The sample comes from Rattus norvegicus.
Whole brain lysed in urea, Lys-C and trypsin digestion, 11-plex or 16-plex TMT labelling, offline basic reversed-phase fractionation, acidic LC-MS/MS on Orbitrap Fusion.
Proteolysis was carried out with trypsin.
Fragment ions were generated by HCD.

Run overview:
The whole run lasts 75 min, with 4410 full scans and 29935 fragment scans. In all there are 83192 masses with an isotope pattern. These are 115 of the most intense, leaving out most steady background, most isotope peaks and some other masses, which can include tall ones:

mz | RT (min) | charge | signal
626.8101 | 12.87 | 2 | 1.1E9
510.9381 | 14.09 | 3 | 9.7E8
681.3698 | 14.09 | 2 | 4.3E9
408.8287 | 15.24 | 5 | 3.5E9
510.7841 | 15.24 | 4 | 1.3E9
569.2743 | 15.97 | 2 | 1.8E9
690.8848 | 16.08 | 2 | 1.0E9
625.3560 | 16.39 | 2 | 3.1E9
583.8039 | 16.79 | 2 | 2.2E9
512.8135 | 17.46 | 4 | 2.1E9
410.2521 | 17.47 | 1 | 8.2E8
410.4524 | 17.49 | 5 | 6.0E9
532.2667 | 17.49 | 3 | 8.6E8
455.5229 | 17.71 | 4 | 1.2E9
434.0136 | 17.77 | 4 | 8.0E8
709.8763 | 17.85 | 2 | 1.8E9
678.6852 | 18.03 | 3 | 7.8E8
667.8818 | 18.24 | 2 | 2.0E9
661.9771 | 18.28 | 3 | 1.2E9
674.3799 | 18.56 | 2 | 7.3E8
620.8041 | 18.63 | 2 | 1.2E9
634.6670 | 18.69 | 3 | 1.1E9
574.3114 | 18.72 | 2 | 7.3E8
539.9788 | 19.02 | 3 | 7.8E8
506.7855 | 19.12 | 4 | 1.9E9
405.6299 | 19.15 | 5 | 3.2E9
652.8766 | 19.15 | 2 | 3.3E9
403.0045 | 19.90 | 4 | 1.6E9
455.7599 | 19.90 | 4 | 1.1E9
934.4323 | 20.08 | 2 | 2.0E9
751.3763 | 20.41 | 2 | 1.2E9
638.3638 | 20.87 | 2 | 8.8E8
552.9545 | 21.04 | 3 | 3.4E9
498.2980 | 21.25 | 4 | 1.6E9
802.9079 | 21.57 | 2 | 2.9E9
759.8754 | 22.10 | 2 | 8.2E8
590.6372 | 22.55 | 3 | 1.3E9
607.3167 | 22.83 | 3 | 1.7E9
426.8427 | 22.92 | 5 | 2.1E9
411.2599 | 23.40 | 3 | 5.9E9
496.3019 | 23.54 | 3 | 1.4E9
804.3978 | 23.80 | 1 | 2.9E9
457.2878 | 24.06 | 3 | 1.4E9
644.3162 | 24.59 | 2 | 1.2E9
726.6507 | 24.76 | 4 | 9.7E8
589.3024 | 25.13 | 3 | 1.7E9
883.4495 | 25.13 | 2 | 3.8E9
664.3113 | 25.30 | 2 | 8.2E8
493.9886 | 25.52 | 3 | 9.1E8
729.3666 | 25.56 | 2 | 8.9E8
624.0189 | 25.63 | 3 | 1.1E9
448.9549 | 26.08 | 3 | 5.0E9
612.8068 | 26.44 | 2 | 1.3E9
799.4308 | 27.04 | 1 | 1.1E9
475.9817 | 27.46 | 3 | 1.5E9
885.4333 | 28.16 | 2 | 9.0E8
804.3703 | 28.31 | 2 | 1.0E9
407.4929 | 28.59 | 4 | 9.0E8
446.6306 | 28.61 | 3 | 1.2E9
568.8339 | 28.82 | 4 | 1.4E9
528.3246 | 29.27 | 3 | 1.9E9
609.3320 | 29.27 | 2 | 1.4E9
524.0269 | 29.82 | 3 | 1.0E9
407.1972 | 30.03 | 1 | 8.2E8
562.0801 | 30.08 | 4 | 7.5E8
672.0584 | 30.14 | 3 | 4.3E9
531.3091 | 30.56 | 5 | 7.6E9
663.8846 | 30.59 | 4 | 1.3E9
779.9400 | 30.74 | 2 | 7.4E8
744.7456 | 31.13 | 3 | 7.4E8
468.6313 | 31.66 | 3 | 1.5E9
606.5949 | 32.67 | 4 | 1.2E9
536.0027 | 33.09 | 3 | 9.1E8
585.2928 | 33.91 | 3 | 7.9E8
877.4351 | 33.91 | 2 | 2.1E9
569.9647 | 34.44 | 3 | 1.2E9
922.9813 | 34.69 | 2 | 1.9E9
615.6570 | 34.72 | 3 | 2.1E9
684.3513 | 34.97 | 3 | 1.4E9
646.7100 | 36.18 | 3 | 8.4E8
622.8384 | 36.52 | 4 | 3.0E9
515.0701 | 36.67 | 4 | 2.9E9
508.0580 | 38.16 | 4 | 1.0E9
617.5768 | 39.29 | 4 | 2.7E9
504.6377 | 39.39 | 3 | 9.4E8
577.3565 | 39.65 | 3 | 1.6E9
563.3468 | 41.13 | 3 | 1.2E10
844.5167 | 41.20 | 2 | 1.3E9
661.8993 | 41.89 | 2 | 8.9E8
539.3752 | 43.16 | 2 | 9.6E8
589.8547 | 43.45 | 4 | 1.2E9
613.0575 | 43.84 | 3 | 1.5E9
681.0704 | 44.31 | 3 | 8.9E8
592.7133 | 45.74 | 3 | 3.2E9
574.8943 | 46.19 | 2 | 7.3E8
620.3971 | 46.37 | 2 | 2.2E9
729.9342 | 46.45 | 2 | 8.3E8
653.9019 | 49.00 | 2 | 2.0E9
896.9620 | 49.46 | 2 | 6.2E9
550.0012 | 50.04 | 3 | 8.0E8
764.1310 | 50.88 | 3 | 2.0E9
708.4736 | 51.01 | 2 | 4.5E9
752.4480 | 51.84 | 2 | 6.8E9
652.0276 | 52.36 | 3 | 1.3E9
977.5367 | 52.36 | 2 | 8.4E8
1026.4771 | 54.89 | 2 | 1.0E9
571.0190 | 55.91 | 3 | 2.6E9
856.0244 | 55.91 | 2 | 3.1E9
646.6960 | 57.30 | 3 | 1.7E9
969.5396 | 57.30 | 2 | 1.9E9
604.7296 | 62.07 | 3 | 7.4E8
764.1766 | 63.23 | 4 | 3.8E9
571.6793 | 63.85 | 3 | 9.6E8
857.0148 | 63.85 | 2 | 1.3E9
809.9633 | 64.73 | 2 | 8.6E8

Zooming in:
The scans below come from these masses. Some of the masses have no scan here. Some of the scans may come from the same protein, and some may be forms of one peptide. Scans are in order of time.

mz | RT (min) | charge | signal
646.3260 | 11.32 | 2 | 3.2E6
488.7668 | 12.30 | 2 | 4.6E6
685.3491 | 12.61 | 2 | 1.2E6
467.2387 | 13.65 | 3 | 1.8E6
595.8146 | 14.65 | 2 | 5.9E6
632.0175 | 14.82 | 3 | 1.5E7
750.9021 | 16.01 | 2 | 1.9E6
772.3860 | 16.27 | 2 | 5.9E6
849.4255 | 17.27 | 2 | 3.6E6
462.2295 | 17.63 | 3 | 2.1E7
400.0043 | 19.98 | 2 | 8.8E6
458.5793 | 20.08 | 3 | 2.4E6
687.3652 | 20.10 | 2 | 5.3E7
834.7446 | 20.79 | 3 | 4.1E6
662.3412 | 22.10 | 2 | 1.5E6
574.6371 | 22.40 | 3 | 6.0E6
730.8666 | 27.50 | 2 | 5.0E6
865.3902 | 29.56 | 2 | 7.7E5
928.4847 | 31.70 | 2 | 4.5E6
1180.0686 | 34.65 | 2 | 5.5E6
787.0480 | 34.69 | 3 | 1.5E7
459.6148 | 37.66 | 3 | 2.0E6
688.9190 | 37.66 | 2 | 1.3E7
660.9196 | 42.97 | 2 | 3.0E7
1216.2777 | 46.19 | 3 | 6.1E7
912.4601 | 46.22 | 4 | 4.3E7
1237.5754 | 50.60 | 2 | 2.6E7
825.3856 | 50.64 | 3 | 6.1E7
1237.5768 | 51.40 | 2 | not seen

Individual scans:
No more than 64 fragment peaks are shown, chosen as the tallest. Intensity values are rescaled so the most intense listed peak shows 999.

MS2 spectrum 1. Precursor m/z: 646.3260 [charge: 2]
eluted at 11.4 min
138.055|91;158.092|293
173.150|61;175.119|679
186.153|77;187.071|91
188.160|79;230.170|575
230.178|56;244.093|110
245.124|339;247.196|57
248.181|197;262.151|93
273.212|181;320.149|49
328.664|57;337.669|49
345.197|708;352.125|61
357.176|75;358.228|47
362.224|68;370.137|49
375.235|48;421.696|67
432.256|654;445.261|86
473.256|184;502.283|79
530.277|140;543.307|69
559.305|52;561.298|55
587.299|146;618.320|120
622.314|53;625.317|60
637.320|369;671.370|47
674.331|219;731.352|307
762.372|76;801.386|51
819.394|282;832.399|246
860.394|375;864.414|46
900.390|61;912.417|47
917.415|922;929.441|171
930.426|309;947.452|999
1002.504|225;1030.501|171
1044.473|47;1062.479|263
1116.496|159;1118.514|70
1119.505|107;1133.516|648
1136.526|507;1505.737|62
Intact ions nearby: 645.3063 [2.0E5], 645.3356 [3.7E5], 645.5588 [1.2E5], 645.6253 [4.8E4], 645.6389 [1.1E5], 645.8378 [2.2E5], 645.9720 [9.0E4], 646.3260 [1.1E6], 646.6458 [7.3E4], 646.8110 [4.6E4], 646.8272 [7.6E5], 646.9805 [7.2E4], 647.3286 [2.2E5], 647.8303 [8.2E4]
ID: (+229.16)-DQGGSGEGLSR
Assignment confidence: confident
Interpreted peaks:
| m/z | ion |
|---|---|
| 158.09 | y1-NH3 |
| 175.12 | y1 |
| 187.07 | GE internal |
| 230.17 | cleaved tag |
| 244.09 | GEG internal |
| 245.12 | y2-NH3 |
| 262.15 | y2 |
| 345.20 | b1 |
| 357.18 | GEGL internal |
| 375.24 | y3 |
| 432.26 | y4 |
| 445.26 | a2 |
| 473.26 | b2 |
| 502.28 | a3 |
| 530.28 | b3 |
| 559.31 | a4 |
| 561.30 | y5 |
| 587.30 | b4 |
| 618.32 | y6 |
| 637.32 | p-H2O++ |
| 674.33 | b5 |
| 731.35 | b6 |
| 762.37 | y8 |
| 801.39 | y9-H2O |
| 819.39 | y9 |
| 832.40 | a7 |
| 860.39 | b7 |
| 900.39 | b8-NH3 |
| 917.42 | b8 |
| 929.44 | y10-H2O |
| 930.43 | y10-NH3 |
| 947.45 | y10 |
| 1002.50 | a9 |
| 1030.50 | b9 |

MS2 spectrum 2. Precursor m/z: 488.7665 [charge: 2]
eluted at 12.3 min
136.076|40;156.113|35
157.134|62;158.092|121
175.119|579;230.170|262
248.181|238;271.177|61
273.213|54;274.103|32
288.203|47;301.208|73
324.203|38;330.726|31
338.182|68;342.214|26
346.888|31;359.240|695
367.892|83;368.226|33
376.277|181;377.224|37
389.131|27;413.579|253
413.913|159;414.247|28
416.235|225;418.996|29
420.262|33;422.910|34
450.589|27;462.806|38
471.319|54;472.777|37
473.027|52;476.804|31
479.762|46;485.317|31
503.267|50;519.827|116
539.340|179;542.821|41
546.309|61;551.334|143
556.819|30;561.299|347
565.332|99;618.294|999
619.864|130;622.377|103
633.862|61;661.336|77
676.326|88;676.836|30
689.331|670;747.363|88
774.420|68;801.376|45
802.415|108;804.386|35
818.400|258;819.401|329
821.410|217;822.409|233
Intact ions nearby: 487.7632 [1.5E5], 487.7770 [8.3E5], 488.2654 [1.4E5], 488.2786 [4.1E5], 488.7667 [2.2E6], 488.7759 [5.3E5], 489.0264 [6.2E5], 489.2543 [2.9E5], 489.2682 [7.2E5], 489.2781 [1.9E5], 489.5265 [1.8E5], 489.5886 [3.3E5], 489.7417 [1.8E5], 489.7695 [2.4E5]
ID: (+229.16)-ADSDAIR
Assignment confidence: confident
Interpreted peaks:
| m/z | ion |
|---|---|
| 158.09 | y1-NH3 |
| 175.12 | y1 |
| 230.17 | cleaved tag |
| 271.18 | y2-NH3 |
| 273.21 | a1 |
| 274.10 | SDA internal |
| 288.20 | y2 |
| 301.21 | b1 |
| 342.21 | y3-NH3 |
| 359.24 | y3 |
| 389.13 | DSDA internal |
| 416.24 | b2 |
| 479.76 | p-H2O++ |
| 503.27 | b3 |
| 561.30 | y5 |
| 618.29 | b4 |
| 661.34 | a5 |
| 676.33 | y6 |
| 689.33 | b5 |
| 774.42 | a6 |
| 802.42 | b6 |

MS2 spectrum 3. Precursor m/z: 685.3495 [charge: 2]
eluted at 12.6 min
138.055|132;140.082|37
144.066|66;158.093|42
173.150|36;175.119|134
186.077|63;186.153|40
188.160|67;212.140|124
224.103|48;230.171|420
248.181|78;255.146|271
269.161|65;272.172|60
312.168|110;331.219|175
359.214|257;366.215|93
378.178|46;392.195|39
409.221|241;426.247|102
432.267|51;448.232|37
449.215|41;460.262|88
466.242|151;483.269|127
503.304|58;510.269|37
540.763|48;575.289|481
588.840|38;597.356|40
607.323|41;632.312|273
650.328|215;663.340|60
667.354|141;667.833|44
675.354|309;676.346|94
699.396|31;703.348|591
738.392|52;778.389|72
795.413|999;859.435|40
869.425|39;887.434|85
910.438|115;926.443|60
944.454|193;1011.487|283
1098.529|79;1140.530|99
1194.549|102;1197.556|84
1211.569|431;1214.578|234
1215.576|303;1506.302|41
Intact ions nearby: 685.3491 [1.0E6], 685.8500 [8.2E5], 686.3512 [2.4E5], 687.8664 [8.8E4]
ID: (+229.16)-ETDGAPSGPGPR
Assignment confidence: confident
Interpreted peaks:
| m/z | ion |
|---|---|
| 158.09 | y1-NH3 |
| 175.12 | y1 |
| 230.17 | cleaved tag |
| 255.15 | y2-NH3 |
| 272.17 | y2 |
| 312.17 | y3-NH3 |
| 331.22 | a1 |
| 359.21 | b1 |
| 409.22 | y4-NH3 |
| 426.25 | y4 |
| 432.27 | a2 |
| 460.26 | b2 |
| 466.24 | y5-NH3 |
| 483.27 | y5 |
| 575.29 | b3 |
| 632.31 | b4 |
| 650.33 | y7-NH3 |
| 667.35 | y7 |
| 675.35 | a5 |
| 676.35 | p-H2O++ |
| 703.35 | b5 |
| 738.39 | y8 |
| 778.39 | y9-NH3 |
| 795.41 | y9 |
| 859.44 | a7 |
| 869.43 | b7-H2O |
| 887.43 | b7 |
| 910.44 | y10 |
| 926.44 | b8-H2O |
| 944.45 | b8 |
| 1011.49 | y11 |
| 1098.53 | b10 |

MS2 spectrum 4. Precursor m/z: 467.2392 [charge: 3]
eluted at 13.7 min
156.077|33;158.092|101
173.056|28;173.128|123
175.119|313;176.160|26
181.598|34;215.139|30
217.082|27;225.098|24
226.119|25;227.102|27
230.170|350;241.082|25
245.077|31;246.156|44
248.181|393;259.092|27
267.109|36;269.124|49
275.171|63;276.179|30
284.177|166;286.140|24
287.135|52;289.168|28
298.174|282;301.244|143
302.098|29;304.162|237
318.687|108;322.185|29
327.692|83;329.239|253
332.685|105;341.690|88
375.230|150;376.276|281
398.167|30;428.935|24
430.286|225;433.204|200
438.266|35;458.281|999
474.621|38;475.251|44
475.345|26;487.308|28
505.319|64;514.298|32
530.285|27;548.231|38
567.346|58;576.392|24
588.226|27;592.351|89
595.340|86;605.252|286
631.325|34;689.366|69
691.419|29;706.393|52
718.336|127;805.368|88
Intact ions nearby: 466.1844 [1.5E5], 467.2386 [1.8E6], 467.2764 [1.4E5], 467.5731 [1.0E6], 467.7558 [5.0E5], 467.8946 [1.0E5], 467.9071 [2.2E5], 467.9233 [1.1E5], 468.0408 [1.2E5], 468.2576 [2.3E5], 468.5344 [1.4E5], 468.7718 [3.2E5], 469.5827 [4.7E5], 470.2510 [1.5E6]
ID: (+229.16)-VEHSLGDEER
Assignment confidence: confident
Interpreted peaks:
| m/z | ion |
|---|---|
| 158.09 | y1-NH3 |
| 173.06 | GD internal |
| 175.12 | y1 |
| 217.08 | DE-CO internal |
| 225.10 | HS internal |
| 230.17 | cleaved tag |
| 241.08 | EE-H2O internal |
| 245.08 | DE internal |
| 259.09 | EE internal |
| 267.11 | EH internal |
| 286.14 | LGD internal |
| 287.14 | y2-NH3 |
| 289.17 | b3-H2O++ |
| 298.17 | b3++ |
| 301.24 | a1 |
| 302.10 | GDE internal |
| 304.16 | y2 |
| 329.24 | b1 |
| 332.69 | b4-H2O++ |
| 341.69 | b4++ |
| 430.29 | a2 |
| 433.20 | y3 |
| 458.28 | b2 |
| 475.25 | b7-H2O++ |
| 548.23 | y4 |
| 567.35 | a3 |
| 588.23 | y5-NH3 |
| 595.34 | b3 |
| 605.25 | y5 |
| 718.34 | y6 |
| 805.37 | y7 |

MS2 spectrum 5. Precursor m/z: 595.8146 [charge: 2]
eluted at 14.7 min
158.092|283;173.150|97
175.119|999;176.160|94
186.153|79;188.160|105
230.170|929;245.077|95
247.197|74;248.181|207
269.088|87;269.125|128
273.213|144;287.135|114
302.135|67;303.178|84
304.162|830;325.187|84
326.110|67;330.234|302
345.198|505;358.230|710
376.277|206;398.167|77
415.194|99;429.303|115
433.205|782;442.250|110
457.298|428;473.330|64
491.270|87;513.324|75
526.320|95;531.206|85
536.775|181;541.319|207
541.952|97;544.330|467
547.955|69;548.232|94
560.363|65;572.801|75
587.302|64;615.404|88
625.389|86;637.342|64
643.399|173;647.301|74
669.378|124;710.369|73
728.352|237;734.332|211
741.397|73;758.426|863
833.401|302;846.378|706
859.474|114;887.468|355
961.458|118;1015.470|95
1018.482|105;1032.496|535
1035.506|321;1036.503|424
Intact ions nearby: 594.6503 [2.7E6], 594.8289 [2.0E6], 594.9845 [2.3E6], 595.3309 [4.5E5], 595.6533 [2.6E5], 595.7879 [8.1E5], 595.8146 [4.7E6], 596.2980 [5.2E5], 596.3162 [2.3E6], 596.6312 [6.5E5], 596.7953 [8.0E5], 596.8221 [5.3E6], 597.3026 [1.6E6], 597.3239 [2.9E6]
ID: (+229.16)-QVSVDEER
Assignment confidence: confident
Interpreted peaks:
| m/z | ion |
|---|---|
| 158.09 | y1-NH3 |
| 175.12 | y1 |
| 230.17 | cleaved tag |
| 245.08 | DE internal |
| 287.14 | y2-NH3 |
| 302.14 | SVD internal |
| 304.16 | y2 |
| 330.23 | a1 |
| 358.23 | b1 |
| 415.19 | y3-H2O |
| 429.30 | a2 |
| 433.21 | y3 |
| 457.30 | b2 |
| 526.32 | b3-H2O |
| 531.21 | y4-NH3 |
| 544.33 | b3 |
| 548.23 | y4 |
| 587.30 | p-NH3++ |
| 615.40 | a4 |
| 625.39 | b4-H2O |
| 643.40 | b4 |
| 647.30 | y5 |
| 734.33 | y6 |
| 741.40 | b5-NH3 |
| 758.43 | b5 |
| 833.40 | y7 |
| 859.47 | a6 |
| 887.47 | b6 |

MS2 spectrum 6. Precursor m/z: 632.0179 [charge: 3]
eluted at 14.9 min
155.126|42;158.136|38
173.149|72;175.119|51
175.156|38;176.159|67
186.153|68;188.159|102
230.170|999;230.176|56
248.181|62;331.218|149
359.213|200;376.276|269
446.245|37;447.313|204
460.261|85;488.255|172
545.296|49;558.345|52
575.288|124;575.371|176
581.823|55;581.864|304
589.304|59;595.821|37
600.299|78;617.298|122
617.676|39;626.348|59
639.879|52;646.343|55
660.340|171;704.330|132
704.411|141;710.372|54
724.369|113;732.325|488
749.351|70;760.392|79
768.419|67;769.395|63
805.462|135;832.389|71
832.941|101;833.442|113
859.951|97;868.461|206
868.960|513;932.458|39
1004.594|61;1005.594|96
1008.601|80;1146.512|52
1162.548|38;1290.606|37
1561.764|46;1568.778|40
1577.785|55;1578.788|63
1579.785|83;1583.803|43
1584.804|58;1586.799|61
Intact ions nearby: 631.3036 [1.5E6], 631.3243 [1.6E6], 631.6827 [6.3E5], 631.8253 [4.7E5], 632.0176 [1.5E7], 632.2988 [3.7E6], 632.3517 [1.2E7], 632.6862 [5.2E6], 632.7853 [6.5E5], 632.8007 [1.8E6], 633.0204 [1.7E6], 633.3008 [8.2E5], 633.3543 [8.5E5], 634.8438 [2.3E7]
ID: (+229.16)-EEEDK(+229.16)TEQAK(+229.16)
Assignment confidence: confident
Interpreted peaks:
| m/z | ion |
|---|---|
| 230.17 | cleaved tag |
| 331.22 | a1 |
| 359.21 | b1 |
| 376.28 | y1 |
| 447.31 | y2 |
| 460.26 | a2 |
| 488.26 | b2 |
| 545.30 | b5++ |
| 558.35 | y3-NH3 |
| 575.37 | y3 |
| 581.86 | y6++ |
| 589.30 | a3 |
| 595.82 | b6++ |
| 617.30 | b3 |
| 626.35 | p-NH3+++ |
| 660.34 | b7++ |
| 704.33 | a4 |
| 704.41 | y4 |
| 724.37 | b8++ |
| 732.33 | b4 |
| 768.42 | y9++ |
| 805.46 | y5 |

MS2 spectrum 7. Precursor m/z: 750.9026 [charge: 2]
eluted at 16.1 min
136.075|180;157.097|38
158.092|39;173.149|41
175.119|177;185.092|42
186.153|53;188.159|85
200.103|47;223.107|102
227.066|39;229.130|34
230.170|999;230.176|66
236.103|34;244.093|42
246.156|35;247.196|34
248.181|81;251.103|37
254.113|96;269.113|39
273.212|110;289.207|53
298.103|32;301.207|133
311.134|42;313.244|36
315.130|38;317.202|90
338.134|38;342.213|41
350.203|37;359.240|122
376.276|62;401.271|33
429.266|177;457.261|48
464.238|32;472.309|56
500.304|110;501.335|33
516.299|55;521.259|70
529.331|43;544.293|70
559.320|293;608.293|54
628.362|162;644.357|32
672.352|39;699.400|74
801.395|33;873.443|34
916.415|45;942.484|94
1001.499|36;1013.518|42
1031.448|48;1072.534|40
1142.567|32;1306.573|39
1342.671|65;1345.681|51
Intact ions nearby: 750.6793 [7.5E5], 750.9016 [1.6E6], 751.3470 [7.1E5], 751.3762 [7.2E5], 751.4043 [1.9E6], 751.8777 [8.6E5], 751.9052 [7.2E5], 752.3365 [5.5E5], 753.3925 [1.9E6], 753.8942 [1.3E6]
ID: (+229.16)-AQAQAQDAELAR
Assignment confidence: confident
Interpreted peaks:
| m/z | ion |
|---|---|
| 158.09 | y1-NH3 |
| 175.12 | y1 |
| 229.13 | y2-NH3 |
| 230.17 | cleaved tag |
| 246.16 | y2 |
| 273.21 | a1 |
| 301.21 | b1 |
| 315.13 | AQD internal |
| 342.21 | y3-NH3 |
| 359.24 | y3 |
| 401.27 | a2 |
| 429.27 | b2 |
| 472.31 | a3 |
| 500.30 | b3 |
| 559.32 | y5 |
| 628.36 | b4 |
| 699.40 | b5 |
| 873.44 | y8 |
| 942.48 | b7 |
| 1001.50 | y9 |
| 1013.52 | b8 |
| 1072.53 | y10 |
| 1142.57 | b9 |

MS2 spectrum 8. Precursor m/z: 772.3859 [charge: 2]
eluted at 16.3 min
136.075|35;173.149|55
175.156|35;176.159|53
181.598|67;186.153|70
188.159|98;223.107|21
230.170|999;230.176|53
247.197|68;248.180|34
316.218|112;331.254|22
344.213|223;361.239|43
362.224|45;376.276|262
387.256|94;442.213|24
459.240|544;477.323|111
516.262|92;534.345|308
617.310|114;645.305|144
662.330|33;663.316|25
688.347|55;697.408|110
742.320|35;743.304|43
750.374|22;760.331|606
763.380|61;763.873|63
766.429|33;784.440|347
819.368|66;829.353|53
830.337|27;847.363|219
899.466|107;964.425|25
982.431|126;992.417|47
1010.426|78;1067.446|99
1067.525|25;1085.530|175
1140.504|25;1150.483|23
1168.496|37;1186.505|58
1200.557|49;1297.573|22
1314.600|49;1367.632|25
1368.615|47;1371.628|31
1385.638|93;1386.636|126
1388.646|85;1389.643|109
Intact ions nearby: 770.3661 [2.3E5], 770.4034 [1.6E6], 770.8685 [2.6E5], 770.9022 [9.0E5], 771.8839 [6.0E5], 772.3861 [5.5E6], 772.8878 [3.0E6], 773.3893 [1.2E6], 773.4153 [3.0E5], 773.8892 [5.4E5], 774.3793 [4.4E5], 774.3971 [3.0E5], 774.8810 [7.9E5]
ID: (+229.16)-NDGEDSYGTK(+229.16)
Assignment confidence: confident
Interpreted peaks:
| m/z | ion |
|---|---|
| 136.08 | Imm-Y |
| 230.17 | cleaved tag |
| 316.22 | a1 |
| 344.21 | b1 |
| 376.28 | y1 |
| 442.21 | b2-NH3 |
| 459.24 | b2 |
| 477.32 | y2 |
| 516.26 | b3 |
| 534.35 | y3 |
| 617.31 | a4 |
| 645.31 | b4 |
| 697.41 | y4 |
| 742.32 | b5-H2O |
| 743.30 | b5-NH3 |
| 760.33 | b5 |
| 763.38 | p-H2O++ |
| 763.87 | p-NH3++ |
| 766.43 | y5-H2O |
| 784.44 | y5 |
| 819.37 | a6 |
| 829.35 | b6-H2O |
| 830.34 | b6-NH3 |
| 847.36 | b6 |
| 899.47 | y6 |
| 982.43 | a7 |
| 992.42 | b7-H2O |
| 1010.43 | b7 |
| 1067.45 | b8 |
| 1067.53 | y8-H2O |
| 1085.53 | y8 |
| 1140.50 | a9 |
| 1150.48 | b9-H2O |
| 1168.50 | b9 |
| 1200.56 | y9 |

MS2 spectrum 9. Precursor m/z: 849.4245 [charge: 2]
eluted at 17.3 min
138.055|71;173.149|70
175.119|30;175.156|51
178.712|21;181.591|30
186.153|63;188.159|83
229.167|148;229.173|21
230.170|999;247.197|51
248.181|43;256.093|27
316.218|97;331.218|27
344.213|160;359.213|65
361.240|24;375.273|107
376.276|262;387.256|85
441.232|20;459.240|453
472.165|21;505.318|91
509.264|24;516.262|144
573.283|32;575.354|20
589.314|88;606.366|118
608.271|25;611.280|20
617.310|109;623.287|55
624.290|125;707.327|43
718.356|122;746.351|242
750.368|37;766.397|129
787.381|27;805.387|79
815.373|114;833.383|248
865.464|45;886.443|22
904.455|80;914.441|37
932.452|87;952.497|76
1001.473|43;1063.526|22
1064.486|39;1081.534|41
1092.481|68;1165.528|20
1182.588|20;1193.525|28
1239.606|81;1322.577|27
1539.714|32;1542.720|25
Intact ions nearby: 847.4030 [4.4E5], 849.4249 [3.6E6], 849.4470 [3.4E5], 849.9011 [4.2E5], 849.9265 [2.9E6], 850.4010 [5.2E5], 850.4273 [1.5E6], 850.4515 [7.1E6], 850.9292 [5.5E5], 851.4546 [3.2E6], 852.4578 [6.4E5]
ID: (+229.16)-NDGTESVC(+57.02)TEK(+229.16)
Assignment confidence: confident
Interpreted peaks:
| m/z | ion |
|---|---|
| 230.17 | cleaved tag |
| 316.22 | a1 |
| 344.21 | b1 |
| 376.28 | y1 |
| 441.23 | b2-H2O |
| 459.24 | b2 |
| 505.32 | y2 |
| 516.26 | b3 |
| 589.31 | a4 |
| 606.37 | y3 |
| 617.31 | b4 |
| 718.36 | a5 |
| 746.35 | b5 |
| 766.40 | y4 |
| 805.39 | a6 |
| 815.37 | b6-H2O |
| 833.38 | b6 |
| 865.46 | y5 |
| 904.46 | a7 |
| 914.44 | b7-H2O |
| 932.45 | b7 |
| 952.50 | y6 |
| 1063.53 | y7-H2O |
| 1064.49 | a8 |
| 1081.53 | y7 |
| 1092.48 | b8 |
| 1165.53 | a9 |
| 1182.59 | y8 |
| 1193.53 | b9 |
| 1239.61 | y9 |
| 1322.58 | b10 |

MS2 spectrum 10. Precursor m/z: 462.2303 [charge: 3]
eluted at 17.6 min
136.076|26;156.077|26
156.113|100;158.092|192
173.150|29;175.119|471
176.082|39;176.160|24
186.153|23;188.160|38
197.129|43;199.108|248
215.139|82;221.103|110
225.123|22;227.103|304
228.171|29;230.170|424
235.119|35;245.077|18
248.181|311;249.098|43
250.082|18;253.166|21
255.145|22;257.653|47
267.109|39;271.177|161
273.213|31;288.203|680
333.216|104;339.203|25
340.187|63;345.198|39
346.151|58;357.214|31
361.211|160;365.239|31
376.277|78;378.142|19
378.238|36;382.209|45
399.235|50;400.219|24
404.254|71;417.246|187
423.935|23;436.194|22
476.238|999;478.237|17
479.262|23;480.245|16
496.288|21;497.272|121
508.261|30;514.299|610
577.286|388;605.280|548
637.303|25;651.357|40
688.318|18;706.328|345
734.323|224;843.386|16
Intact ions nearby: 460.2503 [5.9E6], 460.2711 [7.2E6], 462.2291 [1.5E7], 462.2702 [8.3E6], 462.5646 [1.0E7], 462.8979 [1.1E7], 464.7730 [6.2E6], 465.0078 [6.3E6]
ID: (+229.16)-MDEEHPELR
Assignment confidence: confident
Interpreted peaks:
| m/z | ion |
|---|---|
| 158.09 | y1-NH3 |
| 175.12 | y1 |
| 199.11 | PE-CO internal |
| 227.10 | PE internal |
| 230.17 | cleaved tag |
| 235.12 | HP internal |
| 245.08 | DE internal |
| 249.10 | EH-H2O internal |
| 257.65 | y4++ |
| 267.11 | EH internal |
| 271.18 | y2-NH3 |
| 288.20 | y2 |
| 333.22 | a1 |
| 340.19 | PEL internal |
| 361.21 | b1 |
| 399.24 | y3-H2O |
| 400.22 | y3-NH3 |
| 417.25 | y3 |
| 436.19 | b5++ |
| 476.24 | b2 |
| 496.29 | y4-H2O |
| 497.27 | y4-NH3 |
| 514.30 | y4 |
| 577.29 | a3 |
| 605.28 | b3 |
| 651.36 | y5 |
| 706.33 | a4 |
| 734.32 | b4 |

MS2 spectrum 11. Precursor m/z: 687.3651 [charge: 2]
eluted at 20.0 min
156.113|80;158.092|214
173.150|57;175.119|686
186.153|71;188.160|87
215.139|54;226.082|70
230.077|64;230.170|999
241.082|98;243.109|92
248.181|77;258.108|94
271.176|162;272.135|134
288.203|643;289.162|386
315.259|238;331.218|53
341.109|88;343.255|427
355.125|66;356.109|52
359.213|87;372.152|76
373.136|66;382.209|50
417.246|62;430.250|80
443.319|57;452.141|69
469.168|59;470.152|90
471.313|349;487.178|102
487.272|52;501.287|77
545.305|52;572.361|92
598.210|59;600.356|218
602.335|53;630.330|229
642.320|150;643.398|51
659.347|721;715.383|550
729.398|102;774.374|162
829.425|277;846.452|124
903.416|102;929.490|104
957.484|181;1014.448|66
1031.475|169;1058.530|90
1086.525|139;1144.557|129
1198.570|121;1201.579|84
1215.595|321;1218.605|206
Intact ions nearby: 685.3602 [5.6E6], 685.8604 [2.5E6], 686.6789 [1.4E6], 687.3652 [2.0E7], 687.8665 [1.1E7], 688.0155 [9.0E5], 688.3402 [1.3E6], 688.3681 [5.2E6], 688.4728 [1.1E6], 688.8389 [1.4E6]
ID: (+229.16)-LQEDNQELR
Assignment confidence: confident
Interpreted peaks:
| m/z | ion |
|---|---|
| 158.09 | y1-NH3 |
| 175.12 | y1 |
| 230.08 | DN internal |
| 230.17 | cleaved tag |
| 243.11 | NQ internal |
| 258.11 | QE internal |
| 271.18 | y2-NH3 |
| 288.20 | y2 |
| 315.26 | a1 |
| 343.26 | b1 |
| 355.13 | QED-H2O internal |
| 372.15 | NQE internal |
| 373.14 | QED internal |
| 417.25 | y3 |
| 443.32 | a2 |
| 471.31 | b2 |
| 487.18 | QEDN internal |
| 545.31 | y4 |
| 572.36 | a3 |
| 600.36 | b3 |
| 642.32 | y5-NH3 |
| 659.35 | y5 |
| 715.38 | b4 |
| 774.37 | y6 |
| 829.43 | b5 |
| 903.42 | y7 |
| 929.49 | a6 |
| 957.48 | b6 |
| 1014.45 | y8-NH3 |
| 1031.48 | y8 |
| 1058.53 | a7 |
| 1086.53 | b7 |

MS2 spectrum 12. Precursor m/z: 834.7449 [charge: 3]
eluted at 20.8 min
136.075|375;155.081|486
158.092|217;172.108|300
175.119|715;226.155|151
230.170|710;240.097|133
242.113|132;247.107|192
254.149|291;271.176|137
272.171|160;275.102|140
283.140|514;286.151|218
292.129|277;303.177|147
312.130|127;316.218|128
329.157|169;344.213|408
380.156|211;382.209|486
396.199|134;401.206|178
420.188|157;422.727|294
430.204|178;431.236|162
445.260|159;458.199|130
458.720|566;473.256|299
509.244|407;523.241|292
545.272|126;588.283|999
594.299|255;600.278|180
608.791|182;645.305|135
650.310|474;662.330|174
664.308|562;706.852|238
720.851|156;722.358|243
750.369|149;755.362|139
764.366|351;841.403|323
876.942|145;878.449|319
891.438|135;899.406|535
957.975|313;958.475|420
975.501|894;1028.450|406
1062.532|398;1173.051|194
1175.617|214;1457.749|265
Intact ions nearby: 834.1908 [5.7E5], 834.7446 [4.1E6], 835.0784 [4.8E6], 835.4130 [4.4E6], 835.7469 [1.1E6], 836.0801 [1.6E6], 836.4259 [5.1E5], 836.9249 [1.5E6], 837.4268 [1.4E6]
ID: (+229.16)-NEDGRDEPGQLSPGVQYQQR
Assignment confidence: confident
Interpreted peaks:
| m/z | ion |
|---|---|
| 136.08 | Imm-Y |
| 155.08 | PG internal |
| 158.09 | y1-NH3 |
| 175.12 | y1 |
| 230.17 | cleaved tag |
| 242.11 | SPG internal |
| 254.15 | PGV internal |
| 283.14 | PGQ internal |
| 286.15 | y2-NH3 |
| 292.13 | QY internal |
| 303.18 | y2 |
| 316.22 | a1 |
| 329.16 | DGR internal |
| 344.21 | b1 |
| 382.21 | PGVQ internal |
| 401.21 | b5++ |
| 420.19 | QYQ internal |
| 431.24 | y3 |
| 445.26 | a2 |
| 458.20 | EDGR internal |
| 458.72 | b6++ |
| 473.26 | b2 |
| 523.24 | b7++ |
| 545.27 | PGVQY internal |
| 588.28 | b3 |
| 594.30 | y4 |
| 600.28 | b9++ |
| 645.31 | b4 |
| 664.31 | b10++ |
| 720.85 | b11++ |
| 722.36 | y5 |
| 755.36 | b12-H2O++ |
| 764.37 | b12++ |
| 841.40 | b14++ |
| 878.45 | y7 |
| 899.41 | b6-NH3 |
| 957.98 | y17++ |
| 958.48 | y8-NH3 |
| 975.50 | y8 |
| 1028.45 | b7-NH3 |
| 1062.53 | y9 |
| 1175.62 | y10 |
| 1457.75 | y13 |

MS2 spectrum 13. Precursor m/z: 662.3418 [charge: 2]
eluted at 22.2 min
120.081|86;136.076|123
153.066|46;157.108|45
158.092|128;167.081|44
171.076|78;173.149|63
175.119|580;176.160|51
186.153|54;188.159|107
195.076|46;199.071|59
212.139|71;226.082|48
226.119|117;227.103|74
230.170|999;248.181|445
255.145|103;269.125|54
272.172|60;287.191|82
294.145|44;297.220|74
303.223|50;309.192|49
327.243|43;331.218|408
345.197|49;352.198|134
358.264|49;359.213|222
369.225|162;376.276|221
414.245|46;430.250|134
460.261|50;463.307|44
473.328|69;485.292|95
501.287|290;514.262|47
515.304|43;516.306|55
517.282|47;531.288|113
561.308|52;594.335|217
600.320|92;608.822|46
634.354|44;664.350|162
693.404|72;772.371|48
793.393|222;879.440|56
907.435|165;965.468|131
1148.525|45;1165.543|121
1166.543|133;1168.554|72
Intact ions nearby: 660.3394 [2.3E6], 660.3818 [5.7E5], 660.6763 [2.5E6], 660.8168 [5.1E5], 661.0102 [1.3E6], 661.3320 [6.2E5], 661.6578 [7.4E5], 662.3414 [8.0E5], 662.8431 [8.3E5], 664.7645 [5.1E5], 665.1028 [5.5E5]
ID: (+229.16)-EAAYENLER
Assignment confidence: confident
Interpreted peaks:
| m/z | ion |
|---|---|
| 136.08 | Imm-Y |
| 157.11 | y1-H2O |
| 158.09 | y1-NH3 |
| 175.12 | y1 |
| 230.17 | cleaved tag |
| 331.22 | a1 |
| 359.21 | b1 |
| 430.25 | b2 |
| 501.29 | b3 |
| 514.26 | y4-NH3 |
| 531.29 | y4 |
| 664.35 | b4 |
| 793.39 | b5 |
| 879.44 | a6 |
| 907.44 | b6 |
| 965.47 | y8 |

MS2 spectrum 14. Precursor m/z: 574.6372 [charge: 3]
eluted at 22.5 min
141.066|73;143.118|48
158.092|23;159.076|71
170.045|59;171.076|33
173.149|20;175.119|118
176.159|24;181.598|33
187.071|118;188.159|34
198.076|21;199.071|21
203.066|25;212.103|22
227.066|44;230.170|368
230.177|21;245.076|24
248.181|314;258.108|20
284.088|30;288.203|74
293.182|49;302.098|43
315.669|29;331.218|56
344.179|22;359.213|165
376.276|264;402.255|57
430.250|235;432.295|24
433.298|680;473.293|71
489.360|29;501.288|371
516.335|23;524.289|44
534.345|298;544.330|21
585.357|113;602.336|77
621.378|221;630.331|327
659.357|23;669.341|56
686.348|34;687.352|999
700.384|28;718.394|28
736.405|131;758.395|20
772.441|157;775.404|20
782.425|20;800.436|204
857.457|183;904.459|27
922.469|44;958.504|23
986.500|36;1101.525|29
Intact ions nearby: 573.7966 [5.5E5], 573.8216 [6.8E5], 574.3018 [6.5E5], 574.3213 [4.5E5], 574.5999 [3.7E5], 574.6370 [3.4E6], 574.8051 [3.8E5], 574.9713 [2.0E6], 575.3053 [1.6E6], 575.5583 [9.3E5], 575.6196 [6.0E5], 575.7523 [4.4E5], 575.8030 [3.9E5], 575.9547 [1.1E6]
ID: (+229.16)-EAAEGLGEDSTGK(+229.16)
Assignment confidence: confident
Interpreted peaks:
| m/z | ion |
|---|---|
| 141.07 | TG-H2O internal |
| 159.08 | TG internal |
| 187.07 | EG internal |
| 203.07 | DS internal |
| 227.07 | ED-H2O internal |
| 230.17 | cleaved tag |
| 245.08 | ED internal |
| 258.11 | AEG internal |
| 284.09 | GED-H2O internal |
| 302.10 | GED internal |
| 331.22 | a1 |
| 359.21 | b1 |
| 376.28 | y1 |
| 402.26 | a2 |
| 430.25 | b2 |
| 433.30 | y2 |
| 473.29 | a3 |
| 501.29 | b3 |
| 516.34 | y3-H2O |
| 534.35 | y3 |
| 602.34 | a4 |
| 621.38 | y4 |
| 630.33 | b4 |
| 659.36 | a5 |
| 669.34 | b5-H2O |
| 687.35 | b5 |
| 718.39 | y5-H2O |
| 736.41 | y5 |
| 772.44 | a6 |
| 782.43 | b6-H2O |
| 800.44 | b6 |
| 857.46 | b7 |
| 904.46 | y7-H2O |
| 922.47 | y7 |
| 958.50 | a8 |
| 986.50 | b8 |
| 1101.53 | b9 |

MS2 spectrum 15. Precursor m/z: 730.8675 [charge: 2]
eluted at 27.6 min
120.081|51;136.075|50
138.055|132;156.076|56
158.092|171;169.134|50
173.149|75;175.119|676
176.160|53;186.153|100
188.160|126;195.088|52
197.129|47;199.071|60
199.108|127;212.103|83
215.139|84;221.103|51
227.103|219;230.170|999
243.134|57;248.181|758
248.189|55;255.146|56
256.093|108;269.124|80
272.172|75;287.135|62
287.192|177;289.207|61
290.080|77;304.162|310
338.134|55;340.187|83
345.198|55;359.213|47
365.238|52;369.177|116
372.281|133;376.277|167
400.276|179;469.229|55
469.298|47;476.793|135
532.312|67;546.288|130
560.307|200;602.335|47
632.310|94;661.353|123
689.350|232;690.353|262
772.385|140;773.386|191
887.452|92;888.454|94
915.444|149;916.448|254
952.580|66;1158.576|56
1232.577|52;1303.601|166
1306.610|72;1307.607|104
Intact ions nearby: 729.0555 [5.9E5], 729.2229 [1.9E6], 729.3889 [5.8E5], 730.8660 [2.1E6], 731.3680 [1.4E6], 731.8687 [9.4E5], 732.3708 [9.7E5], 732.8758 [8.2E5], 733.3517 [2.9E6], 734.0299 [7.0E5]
ID: (+229.16)-GLC(+57.02)EPELEER
Assignment confidence: confident
Interpreted peaks:
| m/z | ion |
|---|---|
| 158.09 | y1-NH3 |
| 175.12 | y1 |
| 230.17 | cleaved tag |
| 287.14 | y2-NH3 |
| 287.19 | b1 |
| 304.16 | y2 |
| 340.19 | PEL internal |
| 372.28 | a2 |
| 400.28 | b2 |
| 469.23 | EPEL internal |
| 532.31 | a3 |
| 546.29 | y4 |
| 560.31 | b3 |
| 661.35 | a4 |
| 689.35 | b4 |
| 772.39 | y6 |
| 887.45 | a6 |
| 888.45 | a6 13C |
| 915.44 | b6 |

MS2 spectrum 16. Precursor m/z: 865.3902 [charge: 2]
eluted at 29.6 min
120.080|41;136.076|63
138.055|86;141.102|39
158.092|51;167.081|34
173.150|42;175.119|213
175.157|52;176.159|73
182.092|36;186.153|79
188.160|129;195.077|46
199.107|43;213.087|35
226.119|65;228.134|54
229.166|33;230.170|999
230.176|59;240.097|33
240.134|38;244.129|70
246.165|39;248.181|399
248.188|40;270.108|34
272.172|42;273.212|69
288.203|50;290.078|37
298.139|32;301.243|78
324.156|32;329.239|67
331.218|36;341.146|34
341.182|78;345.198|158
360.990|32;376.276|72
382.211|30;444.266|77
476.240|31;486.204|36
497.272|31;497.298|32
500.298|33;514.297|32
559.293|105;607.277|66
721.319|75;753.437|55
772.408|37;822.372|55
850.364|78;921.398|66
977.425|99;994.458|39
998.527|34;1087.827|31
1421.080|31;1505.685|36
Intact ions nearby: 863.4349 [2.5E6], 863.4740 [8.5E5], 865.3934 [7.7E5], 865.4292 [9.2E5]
ID: (+229.16)-DMMNEAAPQDGPPQ
Assignment confidence: probable
Interpreted peaks:
| m/z | ion |
|---|---|
| 226.12 | y2-H2O |
| 230.17 | cleaved tag |
| 244.13 | y2 |
| 324.16 | y3-NH3 |
| 341.18 | y3 |
| 345.20 | b1 |
| 476.24 | b2 |
| 607.28 | b3 |
| 721.32 | b4 |
| 822.37 | a5 |
| 850.36 | b5 |
| 921.40 | b6 |

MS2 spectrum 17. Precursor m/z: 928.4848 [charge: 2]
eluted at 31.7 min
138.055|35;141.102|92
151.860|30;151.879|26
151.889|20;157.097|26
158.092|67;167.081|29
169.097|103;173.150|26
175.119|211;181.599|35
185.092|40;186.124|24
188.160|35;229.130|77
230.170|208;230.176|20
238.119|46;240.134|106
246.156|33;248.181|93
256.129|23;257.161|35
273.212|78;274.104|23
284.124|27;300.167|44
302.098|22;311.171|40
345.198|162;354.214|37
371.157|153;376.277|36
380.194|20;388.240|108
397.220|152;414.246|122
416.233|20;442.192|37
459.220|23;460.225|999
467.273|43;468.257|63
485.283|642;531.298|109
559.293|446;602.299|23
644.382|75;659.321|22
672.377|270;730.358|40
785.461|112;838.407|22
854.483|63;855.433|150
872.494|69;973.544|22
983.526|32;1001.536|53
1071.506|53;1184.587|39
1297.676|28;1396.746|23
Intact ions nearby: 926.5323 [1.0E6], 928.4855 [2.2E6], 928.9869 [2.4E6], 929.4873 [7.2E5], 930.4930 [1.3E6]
ID: (+229.16)-DDVILSEPSADAPAAR
Assignment confidence: confident
Interpreted peaks:
| m/z | ion |
|---|---|
| 141.10 | AP-CO internal |
| 157.10 | PS-CO internal |
| 158.09 | y1-NH3 |
| 167.08 | PS-H2O internal |
| 169.10 | AP internal |
| 175.12 | y1 |
| 185.09 | PS internal |
| 229.13 | y2-NH3 |
| 230.17 | cleaved tag |
| 238.12 | PSA-H2O internal |
| 240.13 | APA internal |
| 246.16 | y2 |
| 256.13 | PSA internal |
| 274.10 | SAD internal |
| 284.12 | DAP internal |
| 300.17 | y3-NH3 |
| 311.17 | APAA internal |
| 345.20 | b1 |
| 371.16 | PSAD internal |
| 397.22 | y4-NH3 |
| 414.25 | y4 |
| 442.19 | PSADA internal |
| 460.23 | b2 |
| 468.26 | y5-NH3 |
| 485.28 | y5 |
| 531.30 | a3 |
| 559.29 | b3 |
| 644.38 | a4 |
| 672.38 | b4 |
| 785.46 | b5 |
| 838.41 | y9-NH3 |
| 854.48 | b6-H2O |
| 855.43 | y9 |
| 872.49 | b6 |
| 973.54 | a7 |
| 983.53 | b7-H2O |
| 1001.54 | b7 |
| 1071.51 | y11 |
| 1184.59 | y12 |
| 1297.68 | y13 |
| 1396.75 | y14 |

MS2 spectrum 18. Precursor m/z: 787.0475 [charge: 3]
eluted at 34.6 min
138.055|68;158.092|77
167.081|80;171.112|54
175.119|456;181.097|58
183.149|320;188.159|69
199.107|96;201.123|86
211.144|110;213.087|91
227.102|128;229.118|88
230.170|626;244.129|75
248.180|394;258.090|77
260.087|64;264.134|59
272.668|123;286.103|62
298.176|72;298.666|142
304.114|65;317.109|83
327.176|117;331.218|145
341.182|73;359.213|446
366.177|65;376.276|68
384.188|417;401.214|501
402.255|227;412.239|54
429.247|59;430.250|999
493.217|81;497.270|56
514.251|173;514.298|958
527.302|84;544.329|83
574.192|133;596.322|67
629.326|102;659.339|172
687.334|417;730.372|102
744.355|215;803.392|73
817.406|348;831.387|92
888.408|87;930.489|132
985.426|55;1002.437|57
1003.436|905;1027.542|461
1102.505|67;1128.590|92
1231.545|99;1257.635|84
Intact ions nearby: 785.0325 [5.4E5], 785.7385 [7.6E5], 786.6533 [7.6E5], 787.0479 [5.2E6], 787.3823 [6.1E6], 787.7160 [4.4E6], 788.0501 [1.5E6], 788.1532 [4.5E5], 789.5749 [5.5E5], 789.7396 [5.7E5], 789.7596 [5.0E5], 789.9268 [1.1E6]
ID: (+229.16)-EAPC(+57.02)GSGDVETPLSTDIPER
Assignment confidence: confident
Interpreted peaks:
| m/z | ion |
|---|---|
| 158.09 | y1-NH3 |
| 171.11 | TP-CO internal |
| 175.12 | y1 |
| 181.10 | TP-H2O internal |
| 183.15 | PL-CO internal |
| 199.11 | TP internal |
| 201.12 | LS internal |
| 211.14 | PL internal |
| 227.10 | PE internal |
| 229.12 | VE internal |
| 230.17 | cleaved tag |
| 258.09 | PC(+57.02) internal |
| 260.09 | SGD internal |
| 286.10 | STD-H2O internal |
| 298.18 | PLS internal |
| 304.11 | STD internal |
| 317.11 | GSGD internal |
| 331.22 | a1 |
| 359.21 | b1 |
| 384.19 | y3-NH3 |
| 401.21 | y3 |
| 402.26 | a2 |
| 412.24 | b2-H2O |
| 430.25 | b2 |
| 497.27 | y4-NH3 |
| 514.25 | PLSTD internal |
| 514.30 | y4 |
| 527.30 | b3 |
| 574.19 | PC(+57.02)GSGD internal |
| 629.33 | y5 |
| 659.34 | a4 |
| 687.33 | b4 |
| 730.37 | y6 |
| 744.36 | b5 |
| 803.39 | a6 |
| 817.41 | y7 |
| 831.39 | b6 |
| 888.41 | b7 |
| 930.49 | y8 |
| 985.43 | b8-H2O |
| 1003.44 | b8 |
| 1027.54 | y9 |
| 1102.51 | b9 |
| 1128.59 | y10 |
| 1231.55 | b10 |
| 1257.64 | y11 |

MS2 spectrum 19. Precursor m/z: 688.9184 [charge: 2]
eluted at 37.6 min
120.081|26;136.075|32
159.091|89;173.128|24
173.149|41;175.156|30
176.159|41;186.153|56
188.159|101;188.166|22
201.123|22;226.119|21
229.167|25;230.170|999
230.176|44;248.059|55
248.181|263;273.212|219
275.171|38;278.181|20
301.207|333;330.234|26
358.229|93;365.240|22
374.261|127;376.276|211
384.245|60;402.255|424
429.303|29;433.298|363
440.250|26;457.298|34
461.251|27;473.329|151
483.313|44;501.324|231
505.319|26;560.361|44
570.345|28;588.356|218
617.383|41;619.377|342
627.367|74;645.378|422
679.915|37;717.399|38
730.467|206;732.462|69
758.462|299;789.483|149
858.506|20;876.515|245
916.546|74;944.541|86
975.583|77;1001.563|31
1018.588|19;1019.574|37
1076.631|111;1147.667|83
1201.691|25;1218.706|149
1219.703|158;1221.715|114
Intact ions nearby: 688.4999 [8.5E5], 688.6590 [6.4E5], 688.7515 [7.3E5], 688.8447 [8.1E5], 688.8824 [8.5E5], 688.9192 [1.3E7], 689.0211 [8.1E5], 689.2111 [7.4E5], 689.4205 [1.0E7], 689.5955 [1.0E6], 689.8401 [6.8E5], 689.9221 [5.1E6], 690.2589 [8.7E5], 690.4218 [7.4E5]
ID: (+229.16)-ATVSGLWGK(+229.16)
Assignment confidence: confident
Interpreted peaks:
| m/z | ion |
|---|---|
| 159.09 | Imm-W |
| 173.13 | TV-CO internal |
| 201.12 | TV internal |
| 230.17 | cleaved tag |
| 273.21 | a1 |
| 301.21 | b1 |
| 374.26 | a2 |
| 376.28 | y1 |
| 384.25 | b2-H2O |
| 402.26 | b2 |
| 433.30 | y2 |
| 473.33 | a3 |
| 483.31 | b3-H2O |
| 501.32 | b3 |
| 560.36 | a4 |
| 570.35 | b4-H2O |
| 588.36 | b4 |
| 617.38 | a5 |
| 619.38 | y3 |
| 627.37 | b5-H2O |
| 645.38 | b5 |
| 679.92 | p-H2O++ |
| 730.47 | a6 |
| 732.46 | y4 |
| 758.46 | b6 |
| 789.48 | y5 |
| 858.51 | y6-H2O |
| 876.52 | y6 |
| 916.55 | a7 |
| 944.54 | b7 |
| 975.58 | y7 |
| 1001.56 | b8 |
| 1076.63 | y8 |

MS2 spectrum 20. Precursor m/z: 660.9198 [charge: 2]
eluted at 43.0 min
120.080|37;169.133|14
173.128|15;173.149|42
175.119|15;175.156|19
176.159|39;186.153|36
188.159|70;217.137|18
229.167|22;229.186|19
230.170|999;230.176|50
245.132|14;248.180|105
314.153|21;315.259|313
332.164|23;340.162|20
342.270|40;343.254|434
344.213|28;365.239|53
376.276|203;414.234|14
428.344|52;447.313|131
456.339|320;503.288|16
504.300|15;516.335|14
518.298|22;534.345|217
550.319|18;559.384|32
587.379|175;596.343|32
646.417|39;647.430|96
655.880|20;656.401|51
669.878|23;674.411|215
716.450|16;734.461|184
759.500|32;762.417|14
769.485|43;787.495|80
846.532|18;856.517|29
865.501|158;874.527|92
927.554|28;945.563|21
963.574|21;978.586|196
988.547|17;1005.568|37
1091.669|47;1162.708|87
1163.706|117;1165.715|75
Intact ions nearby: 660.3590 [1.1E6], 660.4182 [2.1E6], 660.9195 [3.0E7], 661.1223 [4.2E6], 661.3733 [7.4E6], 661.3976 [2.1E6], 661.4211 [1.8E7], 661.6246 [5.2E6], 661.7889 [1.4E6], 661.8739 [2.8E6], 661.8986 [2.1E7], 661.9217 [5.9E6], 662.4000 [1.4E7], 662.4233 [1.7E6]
ID: (+229.16)-ILMSLSAK(+229.16)
Assignment confidence: confident
Interpreted peaks:
| m/z | ion |
|---|---|
| 217.14 | LM-CO internal |
| 230.17 | cleaved tag |
| 245.13 | LM internal |
| 314.15 | LMS-H2O internal |
| 315.26 | a1 |
| 332.16 | LMS internal |
| 343.25 | b1 |
| 376.28 | y1 |
| 428.34 | a2 |
| 447.31 | y2 |
| 456.34 | b2 |
| 516.34 | y3-H2O |
| 534.35 | y3 |
| 559.38 | a3 |
| 587.38 | b3 |
| 646.42 | a4 |
| 647.43 | y4 |
| 656.40 | b4-H2O |
| 674.41 | b4 |
| 716.45 | y5-H2O |
| 734.46 | y5 |
| 759.50 | a5 |
| 769.49 | b5-H2O |
| 787.50 | b5 |
| 846.53 | a6 |
| 856.52 | b6-H2O |
| 865.50 | y6 |
| 874.53 | b6 |
| 927.55 | b7-H2O |
| 945.56 | b7 |
| 978.59 | y7 |

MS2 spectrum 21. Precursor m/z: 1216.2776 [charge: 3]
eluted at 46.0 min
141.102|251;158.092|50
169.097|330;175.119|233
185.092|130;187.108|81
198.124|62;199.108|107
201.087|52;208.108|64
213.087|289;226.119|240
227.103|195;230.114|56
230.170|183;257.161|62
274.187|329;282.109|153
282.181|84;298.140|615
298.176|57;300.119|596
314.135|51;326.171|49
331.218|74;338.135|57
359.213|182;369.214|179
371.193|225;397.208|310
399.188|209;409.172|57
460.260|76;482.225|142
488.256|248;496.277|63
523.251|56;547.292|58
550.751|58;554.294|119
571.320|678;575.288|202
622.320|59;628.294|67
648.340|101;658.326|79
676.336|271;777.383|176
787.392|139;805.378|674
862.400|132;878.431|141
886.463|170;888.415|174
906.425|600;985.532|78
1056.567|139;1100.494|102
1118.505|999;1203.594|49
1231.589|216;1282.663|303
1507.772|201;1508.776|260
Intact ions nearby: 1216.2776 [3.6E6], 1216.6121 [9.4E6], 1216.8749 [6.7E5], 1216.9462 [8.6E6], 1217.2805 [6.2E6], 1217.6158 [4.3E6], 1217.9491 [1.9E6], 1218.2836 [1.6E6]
ID: (+229.16)-EESTETPDIPAIPSDVTQPQPEAVVSEPAEVR
Assignment confidence: confident
Interpreted peaks:
| m/z | ion |
|---|---|
| 141.10 | PA-CO internal |
| 158.09 | y1-NH3 |
| 169.10 | PA internal |
| 175.12 | y1 |
| 185.09 | PS internal |
| 187.11 | VS internal |
| 198.12 | QP-CO internal |
| 199.11 | TP internal |
| 201.09 | EA internal |
| 213.09 | PD internal |
| 226.12 | QP internal |
| 227.10 | PE internal |
| 230.11 | TQ internal |
| 230.17 | cleaved tag |
| 257.16 | y2-NH3 |
| 274.19 | y2 |
| 282.11 | PSD-H2O internal |
| 282.18 | IPA internal |
| 298.14 | PEA internal |
| 298.18 | IPS internal |
| 300.12 | PSD internal |
| 314.14 | TPD internal |
| 326.17 | PDI internal |
| 331.22 | a1 |
| 359.21 | b1 |
| 369.21 | AIPS internal |
| 397.21 | DIPA internal |
| 399.19 | PSDV internal |
| 460.26 | a2 |
| 488.26 | b2 |
| 496.28 | PEAVV internal |
| 523.25 | PQPEA internal |
| 547.29 | a3 |
| 554.29 | y5-NH3 |
| 571.32 | y5 |
| 575.29 | b3 |
| 622.32 | PQPEAV internal |
| 628.29 | PSDVTQ internal |
| 648.34 | a4 |
| 658.33 | b4-H2O |
| 676.34 | b4 |
| 777.38 | a5 |
| 787.39 | y7 |
| 805.38 | b5 |
| 878.43 | a6 |
| 886.46 | y8 |
| 888.42 | b6-H2O |
| 906.43 | b6 |
| 985.53 | y9 |
| 1056.57 | y10 |
| 1100.49 | b8-H2O |
| 1118.51 | b8 |
| 1203.59 | a9 |
| 1231.59 | b9 |
| 1282.66 | y12 |
| 1507.77 | y14 |
| 1508.78 | y14 13C |

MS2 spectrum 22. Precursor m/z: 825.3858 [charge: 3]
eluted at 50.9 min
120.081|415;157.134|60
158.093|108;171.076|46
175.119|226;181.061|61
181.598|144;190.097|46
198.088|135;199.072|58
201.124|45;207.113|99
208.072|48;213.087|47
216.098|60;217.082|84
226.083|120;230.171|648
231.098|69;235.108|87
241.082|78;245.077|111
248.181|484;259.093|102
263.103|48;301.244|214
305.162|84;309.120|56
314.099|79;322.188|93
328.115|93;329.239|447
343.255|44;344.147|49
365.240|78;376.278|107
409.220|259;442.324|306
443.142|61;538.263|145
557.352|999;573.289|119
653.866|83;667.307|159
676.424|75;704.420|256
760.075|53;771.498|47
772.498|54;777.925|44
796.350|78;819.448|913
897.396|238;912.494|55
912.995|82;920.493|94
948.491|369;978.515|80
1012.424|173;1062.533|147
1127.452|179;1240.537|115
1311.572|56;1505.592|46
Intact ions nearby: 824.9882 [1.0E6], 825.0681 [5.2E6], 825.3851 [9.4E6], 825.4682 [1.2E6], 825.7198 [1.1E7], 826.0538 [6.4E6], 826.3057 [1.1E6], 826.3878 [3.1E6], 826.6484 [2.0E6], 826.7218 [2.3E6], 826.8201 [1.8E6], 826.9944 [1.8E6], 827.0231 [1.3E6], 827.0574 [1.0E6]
ID: (+229.16)-VIDFDENTALDDTEEESFR
Assignment confidence: confident
Interpreted peaks:
| m/z | ion |
|---|---|
| 120.08 | Imm-F |
| 158.09 | y1-NH3 |
| 175.12 | y1 |
| 198.09 | NT-H2O internal |
| 199.07 | DT-H2O internal |
| 207.11 | SF-CO internal |
| 213.09 | TE-H2O internal |
| 216.10 | NT internal |
| 217.08 | DT internal |
| 230.17 | cleaved tag |
| 231.10 | TE internal |
| 235.11 | SF internal |
| 241.08 | EE-H2O internal |
| 245.08 | DE internal |
| 259.09 | EE internal |
| 263.10 | DF internal |
| 301.24 | a1 |
| 305.16 | y2-NH3 |
| 322.19 | y2 |
| 329.24 | b1 |
| 344.15 | LDD internal |
| 409.22 | y3 |
| 442.32 | b2 |
| 538.26 | y4 |
| 557.35 | b3 |
| 667.31 | y5 |
| 676.42 | a4 |
| 704.42 | b4 |
| 796.35 | y6 |
| 819.45 | b5 |
| 897.40 | y7 |
| 920.49 | a6 |
| 948.49 | b6 |
| 1012.42 | y8 |
| 1062.53 | b7 |
| 1127.45 | y9 |
| 1240.54 | y10 |
| 1311.57 | y11 |

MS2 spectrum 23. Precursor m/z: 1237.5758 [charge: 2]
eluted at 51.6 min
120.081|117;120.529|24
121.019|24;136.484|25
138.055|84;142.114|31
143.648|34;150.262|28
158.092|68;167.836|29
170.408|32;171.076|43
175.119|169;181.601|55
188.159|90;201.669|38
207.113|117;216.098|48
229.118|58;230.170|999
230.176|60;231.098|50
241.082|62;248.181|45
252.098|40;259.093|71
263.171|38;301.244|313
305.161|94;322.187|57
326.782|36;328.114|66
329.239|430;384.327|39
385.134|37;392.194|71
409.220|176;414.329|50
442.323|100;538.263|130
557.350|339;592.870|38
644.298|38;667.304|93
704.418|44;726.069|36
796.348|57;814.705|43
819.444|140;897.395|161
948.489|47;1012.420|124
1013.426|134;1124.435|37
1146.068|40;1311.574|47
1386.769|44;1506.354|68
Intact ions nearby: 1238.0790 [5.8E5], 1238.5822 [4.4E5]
Same neutral mass as scan 22, in a different charge state. The peaks in common include that scan's y2, y3, y4, y5, y6, y7, y8 and y11.
ID: (+229.16)-VIDFDENTALDDTEEESFR
Assignment confidence: confident
Interpreted peaks:
| m/z | ion |
|---|---|
| 120.08 | Imm-F |
| 158.09 | y1-NH3 |
| 175.12 | y1 |
| 216.10 | NT internal |
| 229.12 | ID internal |
| 230.17 | cleaved tag |
| 231.10 | TE internal |
| 241.08 | EE-H2O internal |
| 259.09 | EE internal |
| 301.24 | a1 |
| 305.16 | y2-NH3 |
| 322.19 | y2 |
| 329.24 | b1 |
| 392.19 | y3-NH3 |
| 409.22 | y3 |
| 414.33 | a2 |
| 442.32 | b2 |
| 538.26 | y4 |
| 557.35 | b3 |
| 667.30 | y5 |
| 704.42 | b4 |
| 796.35 | y6 |
| 819.44 | b5 |
| 897.40 | y7 |
| 948.49 | b6 |
| 1012.42 | y8 |
| 1013.43 | y8 13C |
| 1311.57 | y11 |

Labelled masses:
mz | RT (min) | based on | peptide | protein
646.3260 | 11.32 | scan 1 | (+229.16)-DQGGSGEGLSR | Map2
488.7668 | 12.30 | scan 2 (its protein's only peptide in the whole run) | (+229.16)-ADSDAIR | Mpp1 (rests on one peptide)
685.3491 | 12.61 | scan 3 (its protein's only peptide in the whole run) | (+229.16)-ETDGAPSGPGPR | Ccsap (rests on one peptide)
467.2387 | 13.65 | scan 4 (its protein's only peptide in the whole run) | (+229.16)-VEHSLGDEER | Atg2a (rests on one peptide)
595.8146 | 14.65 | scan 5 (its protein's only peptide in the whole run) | (+229.16)-QVSVDEER | Jph3 (rests on one peptide)
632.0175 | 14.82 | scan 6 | (+229.16)-EEEDK(+229.16)TEQAK(+229.16) | Map2
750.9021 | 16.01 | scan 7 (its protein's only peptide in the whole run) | (+229.16)-AQAQAQDAELAR | N4bp3 (rests on one peptide)
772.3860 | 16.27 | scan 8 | (+229.16)-NDGEDSYGTK(+229.16) | Itgam
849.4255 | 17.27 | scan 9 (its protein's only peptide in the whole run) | (+229.16)-NDGTESVC(+57.02)TEK(+229.16) | Gtf3c5 (rests on one peptide)
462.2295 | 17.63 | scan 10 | (+229.16)-MDEEHPELR | Scrn1
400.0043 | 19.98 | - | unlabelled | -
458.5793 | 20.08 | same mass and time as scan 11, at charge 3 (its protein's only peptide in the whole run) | (+229.16)-LQEDNQELR | Ccdc85a (rests on one peptide)
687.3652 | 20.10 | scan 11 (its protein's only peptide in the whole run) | (+229.16)-LQEDNQELR | Ccdc85a (rests on one peptide)
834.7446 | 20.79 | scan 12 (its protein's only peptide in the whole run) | (+229.16)-NEDGRDEPGQLSPGVQYQQR | Cdk18 (rests on one peptide)
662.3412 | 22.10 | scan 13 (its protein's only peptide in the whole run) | (+229.16)-EAAYENLER | Mia2 (rests on one peptide)
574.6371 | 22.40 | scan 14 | (+229.16)-EAAEGLGEDSTGK(+229.16) | Cracdl
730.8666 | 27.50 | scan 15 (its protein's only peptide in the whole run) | (+229.16)-GLC(+57.02)EPELEER | N4bp1 (rests on one peptide)
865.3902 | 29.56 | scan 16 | (+229.16)-DMMNEAAPQDGPPQ | Itgam
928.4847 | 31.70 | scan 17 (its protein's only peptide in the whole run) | (+229.16)-DDVILSEPSADAPAAR | Itm2b (rests on one peptide)
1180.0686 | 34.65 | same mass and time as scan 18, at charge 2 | (+229.16)-EAPC(+57.02)GSGDVETPLSTDIPER | Cracdl
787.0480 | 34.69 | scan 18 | (+229.16)-EAPC(+57.02)GSGDVETPLSTDIPER | Cracdl
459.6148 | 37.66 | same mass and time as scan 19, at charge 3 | (+229.16)-ATVSGLWGK(+229.16) | Hemoglobin subunit beta-2 (P11517) (or a close relative)
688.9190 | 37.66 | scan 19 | (+229.16)-ATVSGLWGK(+229.16) | Hemoglobin subunit beta-2 (P11517) (or a close relative)
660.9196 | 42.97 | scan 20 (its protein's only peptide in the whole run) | (+229.16)-ILMSLSAK(+229.16) | Inpp5a (rests on one peptide)
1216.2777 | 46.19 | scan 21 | (+229.16)-EESTETPDIPAIPSDVTQPQPEAVVSEPAEVR | Map2
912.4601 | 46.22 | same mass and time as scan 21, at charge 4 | (+229.16)-EESTETPDIPAIPSDVTQPQPEAVVSEPAEVR | Map2
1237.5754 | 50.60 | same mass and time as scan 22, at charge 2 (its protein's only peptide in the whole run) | (+229.16)-VIDFDENTALDDTEEESFR | Rcn2 (rests on one peptide)
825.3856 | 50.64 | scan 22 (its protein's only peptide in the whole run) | (+229.16)-VIDFDENTALDDTEEESFR | Rcn2 (rests on one peptide)
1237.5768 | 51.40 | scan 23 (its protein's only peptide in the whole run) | (+229.16)-VIDFDENTALDDTEEESFR | Rcn2 (rests on one peptide)

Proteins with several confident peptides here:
- Scans 1, 6 and 21: 3 peptides of Microtubule-associated protein 2 (Map2, P15146). These scans cover residues 33-43, 768-777 and 1209-1240 of its 1861 residues.
- Scans 8 and 16: 2 peptides of Integrin subunit alpha D (Itgam, A0A0G2K4L8). These scans cover residues 809-818 and 1139-1152 of its 1152 residues.
- Scans 14 and 18: 2 peptides of CRACD like (Cracdl, A0A8I6AQQ3). These scans cover residues 41-53 and 421-440 of its 1160 residues.